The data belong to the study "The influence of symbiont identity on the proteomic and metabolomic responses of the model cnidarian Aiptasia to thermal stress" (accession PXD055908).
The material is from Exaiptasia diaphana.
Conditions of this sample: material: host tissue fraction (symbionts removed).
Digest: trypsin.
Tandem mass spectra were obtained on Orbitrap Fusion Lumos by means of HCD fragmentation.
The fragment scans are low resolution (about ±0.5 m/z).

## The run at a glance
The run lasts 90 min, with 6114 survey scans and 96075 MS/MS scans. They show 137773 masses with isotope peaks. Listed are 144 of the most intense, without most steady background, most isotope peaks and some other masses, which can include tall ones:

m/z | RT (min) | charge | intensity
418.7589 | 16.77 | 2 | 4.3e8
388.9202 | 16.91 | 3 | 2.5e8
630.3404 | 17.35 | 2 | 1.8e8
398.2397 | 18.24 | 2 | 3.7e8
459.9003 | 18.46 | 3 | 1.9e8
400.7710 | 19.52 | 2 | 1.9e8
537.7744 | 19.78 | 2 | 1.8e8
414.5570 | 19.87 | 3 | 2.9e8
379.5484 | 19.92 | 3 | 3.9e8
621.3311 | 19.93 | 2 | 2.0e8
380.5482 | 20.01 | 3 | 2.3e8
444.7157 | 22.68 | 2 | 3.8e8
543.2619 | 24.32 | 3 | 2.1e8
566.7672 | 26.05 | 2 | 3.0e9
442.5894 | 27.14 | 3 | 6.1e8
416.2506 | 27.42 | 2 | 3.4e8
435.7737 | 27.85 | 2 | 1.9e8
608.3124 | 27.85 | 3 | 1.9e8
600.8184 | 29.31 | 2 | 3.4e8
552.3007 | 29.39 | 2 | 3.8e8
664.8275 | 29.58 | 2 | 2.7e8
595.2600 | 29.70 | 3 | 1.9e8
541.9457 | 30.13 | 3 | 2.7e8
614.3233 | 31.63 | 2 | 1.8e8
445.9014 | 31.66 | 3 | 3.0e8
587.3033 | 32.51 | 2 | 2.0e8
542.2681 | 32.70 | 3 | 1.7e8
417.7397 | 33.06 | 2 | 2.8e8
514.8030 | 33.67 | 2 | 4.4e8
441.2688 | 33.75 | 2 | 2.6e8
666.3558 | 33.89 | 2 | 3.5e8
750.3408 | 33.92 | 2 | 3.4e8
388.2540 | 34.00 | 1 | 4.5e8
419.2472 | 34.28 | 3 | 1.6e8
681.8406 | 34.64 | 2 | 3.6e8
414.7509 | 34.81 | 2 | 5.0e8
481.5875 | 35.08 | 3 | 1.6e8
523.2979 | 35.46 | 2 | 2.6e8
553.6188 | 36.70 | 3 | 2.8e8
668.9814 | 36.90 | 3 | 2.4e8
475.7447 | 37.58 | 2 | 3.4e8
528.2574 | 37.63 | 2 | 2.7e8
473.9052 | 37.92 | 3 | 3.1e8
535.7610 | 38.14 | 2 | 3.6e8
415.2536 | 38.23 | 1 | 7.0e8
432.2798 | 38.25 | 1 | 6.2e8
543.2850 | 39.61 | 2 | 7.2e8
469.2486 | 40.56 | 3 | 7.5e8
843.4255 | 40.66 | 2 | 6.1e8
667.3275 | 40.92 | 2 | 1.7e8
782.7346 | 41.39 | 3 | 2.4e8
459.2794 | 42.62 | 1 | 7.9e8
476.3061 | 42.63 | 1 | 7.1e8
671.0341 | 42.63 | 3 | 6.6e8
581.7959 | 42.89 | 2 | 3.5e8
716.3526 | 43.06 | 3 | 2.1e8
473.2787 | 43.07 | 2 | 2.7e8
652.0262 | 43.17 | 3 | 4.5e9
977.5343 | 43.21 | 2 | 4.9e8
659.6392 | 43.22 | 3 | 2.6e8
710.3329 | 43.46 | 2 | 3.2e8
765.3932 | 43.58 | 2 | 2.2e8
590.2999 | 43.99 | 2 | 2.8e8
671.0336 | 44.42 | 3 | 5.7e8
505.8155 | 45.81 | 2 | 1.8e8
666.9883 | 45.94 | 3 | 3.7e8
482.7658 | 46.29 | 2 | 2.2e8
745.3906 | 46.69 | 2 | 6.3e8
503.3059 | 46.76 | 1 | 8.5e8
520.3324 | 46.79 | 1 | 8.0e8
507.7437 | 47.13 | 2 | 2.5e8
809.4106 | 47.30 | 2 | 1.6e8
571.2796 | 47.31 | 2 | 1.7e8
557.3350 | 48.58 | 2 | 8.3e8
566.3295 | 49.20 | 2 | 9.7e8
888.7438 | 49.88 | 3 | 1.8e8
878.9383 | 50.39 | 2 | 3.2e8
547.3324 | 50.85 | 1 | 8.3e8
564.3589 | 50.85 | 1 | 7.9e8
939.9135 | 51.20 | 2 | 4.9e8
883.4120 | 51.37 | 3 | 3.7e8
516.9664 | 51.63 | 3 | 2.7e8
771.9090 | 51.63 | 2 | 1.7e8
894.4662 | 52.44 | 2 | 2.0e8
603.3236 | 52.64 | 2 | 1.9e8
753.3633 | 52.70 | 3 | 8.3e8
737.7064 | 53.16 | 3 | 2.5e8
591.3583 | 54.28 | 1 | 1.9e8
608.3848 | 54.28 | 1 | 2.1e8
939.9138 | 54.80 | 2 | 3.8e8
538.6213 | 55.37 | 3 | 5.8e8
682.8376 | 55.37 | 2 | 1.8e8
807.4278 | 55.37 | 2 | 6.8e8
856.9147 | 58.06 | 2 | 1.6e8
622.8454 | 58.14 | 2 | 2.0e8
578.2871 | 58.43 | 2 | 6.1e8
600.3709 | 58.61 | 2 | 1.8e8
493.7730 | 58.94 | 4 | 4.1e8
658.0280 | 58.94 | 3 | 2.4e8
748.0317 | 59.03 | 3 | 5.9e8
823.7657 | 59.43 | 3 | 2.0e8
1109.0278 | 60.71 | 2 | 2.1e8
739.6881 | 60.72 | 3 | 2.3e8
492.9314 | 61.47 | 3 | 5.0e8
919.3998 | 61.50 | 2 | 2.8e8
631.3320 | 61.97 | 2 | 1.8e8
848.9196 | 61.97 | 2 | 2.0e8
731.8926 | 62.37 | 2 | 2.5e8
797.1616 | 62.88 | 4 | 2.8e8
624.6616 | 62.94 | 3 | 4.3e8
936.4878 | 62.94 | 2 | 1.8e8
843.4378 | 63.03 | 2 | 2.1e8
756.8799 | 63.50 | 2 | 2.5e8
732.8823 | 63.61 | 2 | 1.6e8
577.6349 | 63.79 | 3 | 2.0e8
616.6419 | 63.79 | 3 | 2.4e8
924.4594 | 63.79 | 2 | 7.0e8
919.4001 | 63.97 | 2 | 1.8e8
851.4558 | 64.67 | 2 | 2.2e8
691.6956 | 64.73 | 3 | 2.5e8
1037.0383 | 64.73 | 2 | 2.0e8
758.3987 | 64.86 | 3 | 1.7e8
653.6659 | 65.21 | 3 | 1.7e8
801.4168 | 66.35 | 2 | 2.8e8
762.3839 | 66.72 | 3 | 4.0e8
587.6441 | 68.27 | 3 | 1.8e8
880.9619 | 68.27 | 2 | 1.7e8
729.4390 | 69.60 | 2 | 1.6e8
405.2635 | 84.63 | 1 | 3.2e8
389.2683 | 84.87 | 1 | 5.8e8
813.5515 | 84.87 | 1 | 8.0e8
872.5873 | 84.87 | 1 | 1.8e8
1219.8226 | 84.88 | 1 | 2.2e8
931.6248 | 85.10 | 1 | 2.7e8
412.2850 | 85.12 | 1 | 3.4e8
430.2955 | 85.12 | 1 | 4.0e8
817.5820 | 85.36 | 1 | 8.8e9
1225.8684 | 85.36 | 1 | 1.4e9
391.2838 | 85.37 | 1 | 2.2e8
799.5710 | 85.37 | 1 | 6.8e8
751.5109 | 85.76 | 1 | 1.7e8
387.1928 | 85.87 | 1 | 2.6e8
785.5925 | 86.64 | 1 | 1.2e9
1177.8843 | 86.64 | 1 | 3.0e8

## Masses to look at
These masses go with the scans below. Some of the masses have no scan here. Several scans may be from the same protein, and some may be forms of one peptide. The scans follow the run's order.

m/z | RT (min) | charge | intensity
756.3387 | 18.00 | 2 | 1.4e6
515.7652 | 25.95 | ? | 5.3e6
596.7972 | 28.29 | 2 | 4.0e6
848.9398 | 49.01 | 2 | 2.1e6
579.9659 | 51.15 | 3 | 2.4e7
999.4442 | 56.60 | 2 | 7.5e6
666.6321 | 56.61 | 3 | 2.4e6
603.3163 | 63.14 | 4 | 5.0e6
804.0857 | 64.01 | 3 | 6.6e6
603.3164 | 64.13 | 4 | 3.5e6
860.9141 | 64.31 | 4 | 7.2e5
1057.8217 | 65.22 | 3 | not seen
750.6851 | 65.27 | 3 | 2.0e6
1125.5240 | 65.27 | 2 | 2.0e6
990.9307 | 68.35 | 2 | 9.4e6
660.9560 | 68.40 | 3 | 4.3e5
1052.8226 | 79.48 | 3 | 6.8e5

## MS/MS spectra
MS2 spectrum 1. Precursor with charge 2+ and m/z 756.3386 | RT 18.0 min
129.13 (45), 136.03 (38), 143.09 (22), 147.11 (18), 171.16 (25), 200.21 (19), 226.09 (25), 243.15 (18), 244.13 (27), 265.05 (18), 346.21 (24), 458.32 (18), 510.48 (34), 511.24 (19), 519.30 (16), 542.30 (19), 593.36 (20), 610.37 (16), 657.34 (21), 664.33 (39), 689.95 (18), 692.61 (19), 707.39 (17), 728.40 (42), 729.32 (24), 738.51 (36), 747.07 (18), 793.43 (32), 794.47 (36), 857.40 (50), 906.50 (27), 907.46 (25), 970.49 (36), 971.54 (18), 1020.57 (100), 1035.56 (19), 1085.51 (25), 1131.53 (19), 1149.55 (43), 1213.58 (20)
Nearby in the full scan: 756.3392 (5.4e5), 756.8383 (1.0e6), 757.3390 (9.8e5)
Fragment matches:
- 147.11: y1
- 510.48: y4
- 657.34: y5
- 728.40: y6
- 857.40: y7
- 970.49: y8
- 1213.58: y10
- 171.16: b2
- 542.30: b5
- 1149.55: b10
- 129.13: y1-H2O
- 346.21: y3-NH3
- 1131.53: b10-H2O
- 143.09: a2
- 729.32: y6 M+1
- 971.54: y8 M+1
Candidates, best first:
* VAQNELEAM(ox)M(ox)ESK (99%)

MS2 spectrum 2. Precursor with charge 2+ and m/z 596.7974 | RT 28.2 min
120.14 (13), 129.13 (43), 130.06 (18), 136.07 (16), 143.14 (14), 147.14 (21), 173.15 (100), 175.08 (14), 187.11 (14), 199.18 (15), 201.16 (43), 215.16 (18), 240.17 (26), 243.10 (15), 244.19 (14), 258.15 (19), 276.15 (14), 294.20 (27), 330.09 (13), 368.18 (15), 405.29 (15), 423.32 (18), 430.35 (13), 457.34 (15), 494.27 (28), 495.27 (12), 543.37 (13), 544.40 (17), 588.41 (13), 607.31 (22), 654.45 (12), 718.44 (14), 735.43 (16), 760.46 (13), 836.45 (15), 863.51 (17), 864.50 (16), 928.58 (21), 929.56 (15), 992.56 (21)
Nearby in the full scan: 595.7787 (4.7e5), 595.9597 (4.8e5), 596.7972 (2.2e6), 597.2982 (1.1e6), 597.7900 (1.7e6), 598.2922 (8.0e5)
Fragment matches:
- 147.14: y1
- 294.20: y2
- 423.32: y3
- 494.27: y4
- 607.31: y5
- 735.43: y6
- 368.18: y6 2+
- 863.51: y7
- 992.56: y8
- 201.16: b2
- 330.09: b3
- 129.13: y1-H2O
- 276.15: y2-H2O
- 405.29: y3-H2O
- 173.15: a2
- 430.35: a4
- 495.27: y4 M+1
Candidates, best first:
* SLEQQLAEM(ox)K (99%)

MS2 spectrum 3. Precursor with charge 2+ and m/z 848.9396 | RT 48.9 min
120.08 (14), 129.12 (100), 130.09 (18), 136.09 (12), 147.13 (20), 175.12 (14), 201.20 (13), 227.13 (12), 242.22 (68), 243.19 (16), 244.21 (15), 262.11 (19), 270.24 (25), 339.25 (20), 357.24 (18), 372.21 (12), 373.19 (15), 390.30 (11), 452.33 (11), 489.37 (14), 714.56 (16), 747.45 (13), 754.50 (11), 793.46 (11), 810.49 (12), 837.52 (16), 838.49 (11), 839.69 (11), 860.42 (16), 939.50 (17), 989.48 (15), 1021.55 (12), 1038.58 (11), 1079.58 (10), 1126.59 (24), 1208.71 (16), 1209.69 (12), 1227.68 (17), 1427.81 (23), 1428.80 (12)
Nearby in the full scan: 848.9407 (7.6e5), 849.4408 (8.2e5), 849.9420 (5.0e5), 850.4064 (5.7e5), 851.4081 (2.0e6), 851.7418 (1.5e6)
Fragment matches:
- 147.13: y1
- 262.11: y2
- 390.30: y3
- 489.37: y4
- 747.45: y6
- 860.42: y7
- 989.48: y8
- 1126.59: y9
- 1227.68: y10
- 1427.81: y12
- 714.56: y12 2+
- 270.24: b2
- 357.24: b3
- 837.52: b7
- 1079.58: b9
- 1208.71: b10
- 372.21: y3-H2O
- 373.19: y3-NH3
- 339.25: b3-H2O
- 452.33: b4-H2O
- 129.12: a1
- 242.22: a2
- 838.49: b7 M+1
- 1209.69: b10 M+1
- 1428.80: y12 M+1
Candidates, best first:
* (cam)-VISLTHELEEVQDK (65%)

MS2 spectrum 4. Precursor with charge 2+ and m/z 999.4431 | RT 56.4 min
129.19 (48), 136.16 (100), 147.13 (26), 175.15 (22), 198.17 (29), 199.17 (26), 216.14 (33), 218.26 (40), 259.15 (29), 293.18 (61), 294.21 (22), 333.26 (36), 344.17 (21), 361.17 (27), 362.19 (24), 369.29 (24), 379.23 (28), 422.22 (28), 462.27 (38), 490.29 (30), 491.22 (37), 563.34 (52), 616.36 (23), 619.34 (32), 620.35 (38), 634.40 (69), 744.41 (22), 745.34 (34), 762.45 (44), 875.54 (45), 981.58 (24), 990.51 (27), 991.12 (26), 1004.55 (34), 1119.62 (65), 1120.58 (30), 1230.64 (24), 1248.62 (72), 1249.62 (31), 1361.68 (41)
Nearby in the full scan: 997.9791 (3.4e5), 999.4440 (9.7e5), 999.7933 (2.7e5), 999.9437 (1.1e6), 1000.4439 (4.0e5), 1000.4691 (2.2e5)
Fragment matches:
- 147.13: y1
- 218.26: y2
- 333.26: y3
- 462.27: y4
- 563.34: y5
- 634.40: y6
- 762.45: y7
- 875.54: y8
- 1004.55: y9
- 1119.62: y10
- 1248.62: y11
- 1361.68: y12
- 216.14: b2
- 379.23: b3
- 129.19: y1-H2O
- 616.36: y6-H2O
- 744.41: y7-H2O
- 1230.64: y11-H2O
- 198.17: b2-H2O
- 361.17: b3-H2O
- 490.29: b4-H2O
- 491.22: b4-NH3
- 619.34: b5-H2O
- 620.35: b5-NH3
- 990.51: precursor-H2O 2+
- 136.16: imm Y
- 1120.58: y10 M+1
- 1249.62: y11 M+1
Candidates, best first:
* QSYEELEDELQATEDAK (99%)

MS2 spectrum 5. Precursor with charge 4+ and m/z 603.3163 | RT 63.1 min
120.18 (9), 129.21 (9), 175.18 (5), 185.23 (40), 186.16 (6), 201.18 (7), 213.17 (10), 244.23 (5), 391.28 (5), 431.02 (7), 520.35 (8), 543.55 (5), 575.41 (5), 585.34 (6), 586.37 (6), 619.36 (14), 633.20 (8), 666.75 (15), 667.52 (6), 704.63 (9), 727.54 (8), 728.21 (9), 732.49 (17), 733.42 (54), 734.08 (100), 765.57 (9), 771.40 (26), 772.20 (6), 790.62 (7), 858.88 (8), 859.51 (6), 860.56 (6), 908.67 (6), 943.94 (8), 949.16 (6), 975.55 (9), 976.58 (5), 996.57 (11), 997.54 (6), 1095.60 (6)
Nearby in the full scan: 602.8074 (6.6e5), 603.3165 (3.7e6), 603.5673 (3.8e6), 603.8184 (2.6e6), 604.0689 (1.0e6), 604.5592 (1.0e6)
Fragment matches:
- 175.18: y1
- 391.28: y3
- 520.35: y4
- 619.36: y5
- 732.49: y6
- 431.02: y7 2+
- 975.55: y8
- 949.16: y15 2+
- 633.20: y15 3+
- 704.63: y17 3+
- 733.42: y18 3+
- 771.40: y19 3+
- 213.17: b2
- 185.23: a2
- 666.75: y16 3+ or y11 2+
- 976.58: y8 M+1
Candidates, best first:
* VISLTH(cam)ELEEVQDKLVESER (40%)
* (cam)-VISLTHELEEVQDKLVESER (15%)
* VISLTHELE(cam)EVQDKLVESER (5%)
* VISLTHE(cam)LEEVQDKLVESER (5%)

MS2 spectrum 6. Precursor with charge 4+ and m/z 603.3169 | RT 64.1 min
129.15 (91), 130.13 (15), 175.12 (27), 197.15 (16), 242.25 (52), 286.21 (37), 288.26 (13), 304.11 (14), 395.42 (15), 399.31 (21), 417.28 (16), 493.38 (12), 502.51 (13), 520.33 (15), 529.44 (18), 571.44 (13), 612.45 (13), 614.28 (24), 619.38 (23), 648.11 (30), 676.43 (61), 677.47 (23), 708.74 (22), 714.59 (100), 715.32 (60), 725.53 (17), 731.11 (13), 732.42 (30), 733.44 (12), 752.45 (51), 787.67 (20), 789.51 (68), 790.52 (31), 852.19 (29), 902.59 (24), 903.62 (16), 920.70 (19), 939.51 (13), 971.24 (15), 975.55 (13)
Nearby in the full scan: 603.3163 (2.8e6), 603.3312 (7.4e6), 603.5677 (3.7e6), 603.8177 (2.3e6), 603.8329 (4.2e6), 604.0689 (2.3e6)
Fragment matches:
- 175.12: y1
- 304.11: y2
- 520.33: y4
- 619.38: y5
- 732.42: y6
- 975.55: y8
- 731.11: y12 2+
- 787.67: y13 2+
- 852.19: y14 2+
- 920.70: y15 2+
- 614.28: y15 3+
- 971.24: y16 2+
- 648.11: y16 3+
- 714.59: y18 3+
- 752.45: y19 3+
- 571.44: b5
- 129.15: a1
- 242.25: a2
- 286.21: b5 2+ or y2-H2O
- 733.44: y6 M+1
Candidates, best first:
* (cam)-VISLTHELEEVQDKLVESER (65%)
* VISLTH(cam)ELEEVQDKLVESER (5%)

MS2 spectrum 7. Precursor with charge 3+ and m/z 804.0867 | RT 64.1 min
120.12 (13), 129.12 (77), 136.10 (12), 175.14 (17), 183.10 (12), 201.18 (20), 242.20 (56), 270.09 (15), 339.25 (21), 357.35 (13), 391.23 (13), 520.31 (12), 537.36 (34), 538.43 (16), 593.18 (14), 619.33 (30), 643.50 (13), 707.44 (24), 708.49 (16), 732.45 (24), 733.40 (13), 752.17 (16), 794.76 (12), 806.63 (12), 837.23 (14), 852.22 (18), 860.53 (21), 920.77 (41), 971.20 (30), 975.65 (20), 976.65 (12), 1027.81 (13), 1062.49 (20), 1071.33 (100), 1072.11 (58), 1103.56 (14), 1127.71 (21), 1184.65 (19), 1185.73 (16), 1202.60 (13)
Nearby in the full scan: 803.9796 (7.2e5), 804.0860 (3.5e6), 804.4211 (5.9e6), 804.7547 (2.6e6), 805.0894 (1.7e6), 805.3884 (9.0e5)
Fragment matches:
- 175.14: y1
- 391.23: y3
- 520.31: y4
- 619.33: y5
- 732.45: y6
- 860.53: y7
- 975.65: y8
- 1103.56: y9
- 1202.60: y10
- 852.22: y14 2+
- 920.77: y15 2+
- 971.20: y16 2+
- 1027.81: y17 2+
- 1071.33: y18 2+
- 1127.71: y19 2+
- 752.17: y19 3+
- 270.09: b2
- 357.35: b3
- 1184.65: y10-H2O
- 339.25: b3-H2O
- 129.12: a1
- 242.20: a2
- 733.40: y6 M+1
- 976.65: y8 M+1
- 1185.73: y10-H2O M+1
Candidates, best first:
* (cam)-VISLTHELEEVQDKLVESER (85%)

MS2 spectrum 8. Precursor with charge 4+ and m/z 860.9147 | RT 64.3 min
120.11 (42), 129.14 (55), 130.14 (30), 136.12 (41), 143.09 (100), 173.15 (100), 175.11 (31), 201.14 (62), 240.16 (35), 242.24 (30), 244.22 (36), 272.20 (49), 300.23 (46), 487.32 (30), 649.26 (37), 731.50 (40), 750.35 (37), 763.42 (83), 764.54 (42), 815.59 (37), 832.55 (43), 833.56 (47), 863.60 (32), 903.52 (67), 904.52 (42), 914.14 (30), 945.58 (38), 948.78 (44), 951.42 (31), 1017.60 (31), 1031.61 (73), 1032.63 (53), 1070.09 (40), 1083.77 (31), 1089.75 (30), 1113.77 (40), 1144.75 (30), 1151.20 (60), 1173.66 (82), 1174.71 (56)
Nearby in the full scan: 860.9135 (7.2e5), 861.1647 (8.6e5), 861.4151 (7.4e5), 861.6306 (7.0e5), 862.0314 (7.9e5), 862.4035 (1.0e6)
Fragment matches:
- 175.11: y1
- 487.32: y4
- 244.22: y4 2+
- 731.50: y6
- 832.55: y7
- 903.52: y8
- 1031.61: y9
- 1144.75: y10
- 1070.09: y18 2+
- 201.14: b2
- 1089.75: b28 3+
- 173.15: a2
- 136.12: imm Y
- 904.52: y8 M+1
- 1032.63: y9 M+1
Candidates, best first:
* SLEQQLAEM(ox)KQSYEELEDELQATEDAKLR (90%)

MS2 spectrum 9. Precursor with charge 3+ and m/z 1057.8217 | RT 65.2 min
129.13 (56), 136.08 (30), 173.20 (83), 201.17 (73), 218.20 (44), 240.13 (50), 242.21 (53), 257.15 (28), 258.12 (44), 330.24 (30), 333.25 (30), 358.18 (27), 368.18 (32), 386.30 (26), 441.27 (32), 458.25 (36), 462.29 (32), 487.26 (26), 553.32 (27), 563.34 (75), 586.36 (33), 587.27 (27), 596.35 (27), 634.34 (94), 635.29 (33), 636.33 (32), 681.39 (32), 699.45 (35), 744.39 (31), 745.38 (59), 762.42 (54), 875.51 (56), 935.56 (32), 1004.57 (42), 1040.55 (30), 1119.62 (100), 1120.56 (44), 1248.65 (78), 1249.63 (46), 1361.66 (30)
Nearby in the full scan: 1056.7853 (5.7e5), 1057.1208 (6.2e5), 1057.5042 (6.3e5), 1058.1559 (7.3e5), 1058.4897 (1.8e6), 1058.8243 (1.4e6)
Relative to scan 8, the neutral mass is about 269.19 Da lighter. The peaks in common include that scan's b2. Moved by the same mass: that scan's y4 to 218.20 (y2 here), y6 to 462.29 (y4 here), y7 to 563.34 (y5 here), y8 to 634.34 (y6 here), y9 to 762.42 (y7 here).
Fragment matches:
- 218.20: y2
- 333.25: y3
- 462.29: y4
- 563.34: y5
- 634.34: y6
- 762.42: y7
- 875.51: y8
- 1004.57: y9
- 1119.62: y10
- 1248.65: y11
- 1361.66: y12
- 935.56: y16 2+
- 201.17: b2
- 330.24: b3
- 458.25: b4
- 586.36: b5
- 699.45: b6
- 129.13: y1-H2O
- 441.27: b4-NH3
- 173.20: a2
- 681.39: b6-H2O or y12 2+
- 136.08: imm Y
- 635.29: y6 M+1
- 1120.56: y10 M+1
- 1249.63: y11 M+1
Candidates, best first:
* SLEQQLAEM(ox)KQSYEELEDELQATEDAK (99%)

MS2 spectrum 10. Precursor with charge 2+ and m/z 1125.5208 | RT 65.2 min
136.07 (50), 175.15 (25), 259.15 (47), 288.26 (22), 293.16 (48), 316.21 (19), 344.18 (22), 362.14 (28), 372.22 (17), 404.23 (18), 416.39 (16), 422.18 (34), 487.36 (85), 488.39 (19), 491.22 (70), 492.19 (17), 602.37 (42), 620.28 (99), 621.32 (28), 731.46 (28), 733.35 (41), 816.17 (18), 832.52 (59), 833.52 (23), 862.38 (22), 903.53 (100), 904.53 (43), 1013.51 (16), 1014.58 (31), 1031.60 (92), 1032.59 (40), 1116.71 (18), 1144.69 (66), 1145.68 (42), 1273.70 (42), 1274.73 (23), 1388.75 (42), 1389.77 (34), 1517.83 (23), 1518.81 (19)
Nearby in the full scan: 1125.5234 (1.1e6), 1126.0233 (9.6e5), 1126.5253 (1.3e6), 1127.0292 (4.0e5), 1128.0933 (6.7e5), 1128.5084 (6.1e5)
Relative to scan 8, this peptide measures about 1190.60 Da lighter. Shared peaks include scan 8's y1, y4, y6, y7, y8, y9 and y10.
Fragment matches:
- 175.15: y1
- 288.26: y2
- 416.39: y3
- 487.36: y4
- 602.37: y5
- 731.46: y6
- 832.52: y7
- 903.53: y8
- 1031.60: y9
- 1144.69: y10
- 1273.70: y11
- 1388.75: y12
- 1517.83: y13
- 816.17: y14 2+
- 362.14: b3
- 491.22: b4
- 620.28: b5
- 733.35: b6
- 862.38: b7
- 1013.51: y9-H2O
- 1014.58: y9-NH3
- 344.18: b3-H2O
- 1116.71: precursor-H2O 2+
- 136.07: imm Y
- 488.39: y4 M+1
- 492.19: b4 M+1
- 621.32: b5 M+1
- 833.52: y7 M+1
- 904.53: y8 M+1
- 1032.59: y9 M+1
- 1145.68: y10 M+1
- 1274.73: y11 M+1
- 1389.77: y12 M+1
- 1518.81: y13 M+1
Candidates, best first:
* (pyro)-QSYEELEDELQATEDAKLR (99%)

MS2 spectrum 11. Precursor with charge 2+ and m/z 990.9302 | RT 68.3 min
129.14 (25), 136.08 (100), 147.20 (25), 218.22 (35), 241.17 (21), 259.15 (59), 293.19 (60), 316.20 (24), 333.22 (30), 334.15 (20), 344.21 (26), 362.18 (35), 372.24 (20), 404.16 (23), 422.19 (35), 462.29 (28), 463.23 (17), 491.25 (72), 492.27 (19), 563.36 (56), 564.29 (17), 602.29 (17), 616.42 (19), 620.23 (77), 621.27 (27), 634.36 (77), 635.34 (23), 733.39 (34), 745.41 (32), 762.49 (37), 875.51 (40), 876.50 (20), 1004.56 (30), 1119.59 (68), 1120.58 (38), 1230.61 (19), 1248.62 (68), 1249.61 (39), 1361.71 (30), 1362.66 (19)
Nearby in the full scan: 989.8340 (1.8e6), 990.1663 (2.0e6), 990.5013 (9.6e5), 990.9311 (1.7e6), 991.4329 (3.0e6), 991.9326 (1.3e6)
Against scan 4, the neutral mass is about 17.03 Da lighter. Recurring here: that scan's y5, y6, y7, y8, y9, y10, y11 and y12. Moved by the same mass: that scan's b3 to 362.18.
Fragment matches:
- 147.20: y1
- 218.22: y2
- 333.22: y3
- 462.29: y4
- 563.36: y5
- 634.36: y6
- 762.49: y7
- 875.51: y8
- 1004.56: y9
- 1119.59: y10
- 1248.62: y11
- 1361.71: y12
- 362.18: b3
- 491.25: b4
- 620.23: b5
- 733.39: b6
- 129.14: y1-H2O
- 316.20: y3-NH3
- 1230.61: y11-H2O
- 344.21: b3-H2O
- 602.29: b5-H2O
- 136.08: imm Y
- 492.27: b4 M+1
- 564.29: y5 M+1
- 621.27: b5 M+1
- 635.34: y6 M+1
- 876.50: y8 M+1
- 1120.58: y10 M+1
- 1249.61: y11 M+1
- 1362.66: y12 M+1
Candidates, best first:
* (pyro)-QSYEELEDELQATEDAK (99%)

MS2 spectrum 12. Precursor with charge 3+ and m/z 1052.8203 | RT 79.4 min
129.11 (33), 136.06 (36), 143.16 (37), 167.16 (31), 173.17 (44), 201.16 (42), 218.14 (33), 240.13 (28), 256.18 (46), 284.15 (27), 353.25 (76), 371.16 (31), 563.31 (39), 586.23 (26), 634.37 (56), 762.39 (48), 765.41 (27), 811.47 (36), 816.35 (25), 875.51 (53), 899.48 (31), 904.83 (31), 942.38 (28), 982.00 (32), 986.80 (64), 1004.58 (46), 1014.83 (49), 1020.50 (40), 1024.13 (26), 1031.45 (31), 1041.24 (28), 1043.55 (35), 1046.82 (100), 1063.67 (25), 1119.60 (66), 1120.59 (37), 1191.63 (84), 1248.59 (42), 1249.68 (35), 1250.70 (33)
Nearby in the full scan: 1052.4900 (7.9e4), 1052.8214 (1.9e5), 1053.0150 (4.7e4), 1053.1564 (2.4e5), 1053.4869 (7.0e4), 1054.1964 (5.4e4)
Fragment matches:
- 218.14: y2
- 167.16: y3 2+
- 563.31: y5
- 634.37: y6
- 762.39: y7
- 875.51: y8
- 1004.58: y9
- 1119.60: y10
- 1248.59: y11
- 1063.67: y18 2+
- 201.16: b2
- 586.23: b5
- 899.48: b8
- 129.11: y1-H2O
- 173.17: a2
- 1046.82: precursor-H2O 3+
- 136.06: imm Y
- 1120.59: y10 M+1
- 1249.68: y11 M+1
Candidates, best first:
* SLEQQLAEMKQSYEELEDELQATEDAK at M+1 (85%)
* SLEQQLAEMKQ(deam)SYEELEDELQATEDAK (10%)

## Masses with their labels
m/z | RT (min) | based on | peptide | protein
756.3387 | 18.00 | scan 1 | VAQNELEAM(ox)M(ox)ESK | Uncharacterized protein (A0A913XA20)
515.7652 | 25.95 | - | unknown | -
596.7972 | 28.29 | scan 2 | SLEQQLAEM(ox)K | Uncharacterized protein (A0A913XA20)
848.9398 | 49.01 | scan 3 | (cam)-VISLTHELEEVQDK (uncertain) | Uncharacterized protein (A0A913XA20), if the peptide is right
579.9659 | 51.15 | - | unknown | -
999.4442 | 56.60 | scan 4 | QSYEELEDELQATEDAK | Uncharacterized protein (A0A913XA20)
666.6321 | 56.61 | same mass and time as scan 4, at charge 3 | QSYEELEDELQATEDAK | Uncharacterized protein (A0A913XA20)
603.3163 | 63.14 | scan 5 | VISLTH(cam)ELEEVQDKLVESER (only a guess) | Uncharacterized protein (A0A913XA20), if the peptide is right
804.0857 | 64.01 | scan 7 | (cam)-VISLTHELEEVQDKLVESER | Uncharacterized protein (A0A913XA20)
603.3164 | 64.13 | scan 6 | (cam)-VISLTHELEEVQDKLVESER (uncertain) | Uncharacterized protein (A0A913XA20), if the peptide is right
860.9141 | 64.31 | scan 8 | SLEQQLAEM(ox)KQSYEELEDELQATEDAKLR | Uncharacterized protein (A0A913XA20)
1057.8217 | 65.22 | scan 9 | SLEQQLAEM(ox)KQSYEELEDELQATEDAK | Uncharacterized protein (A0A913XA20)
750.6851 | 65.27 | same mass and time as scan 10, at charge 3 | (pyro)-QSYEELEDELQATEDAKLR | Uncharacterized protein (A0A913XA20)
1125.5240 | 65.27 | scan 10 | (pyro)-QSYEELEDELQATEDAKLR | Uncharacterized protein (A0A913XA20)
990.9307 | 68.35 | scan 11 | (pyro)-QSYEELEDELQATEDAK | Uncharacterized protein (A0A913XA20)
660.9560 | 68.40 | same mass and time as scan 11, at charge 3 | (pyro)-QSYEELEDELQATEDAK | Uncharacterized protein (A0A913XA20)
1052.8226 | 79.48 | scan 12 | SLEQQLAEMKQSYEELEDELQATEDAK at M+1 | Uncharacterized protein (A0A913XA20)

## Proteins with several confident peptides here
- Scans 1, 2, 4, 7, 8, 9, 10, 11 and 12: 7 peptides of Uncharacterized protein (A0A913XA20). These scans cover residues 1481-1500, 1504-1516 and 1532-1560 of its 1966 residues. Scans 3, 5 and 6 may belong here too.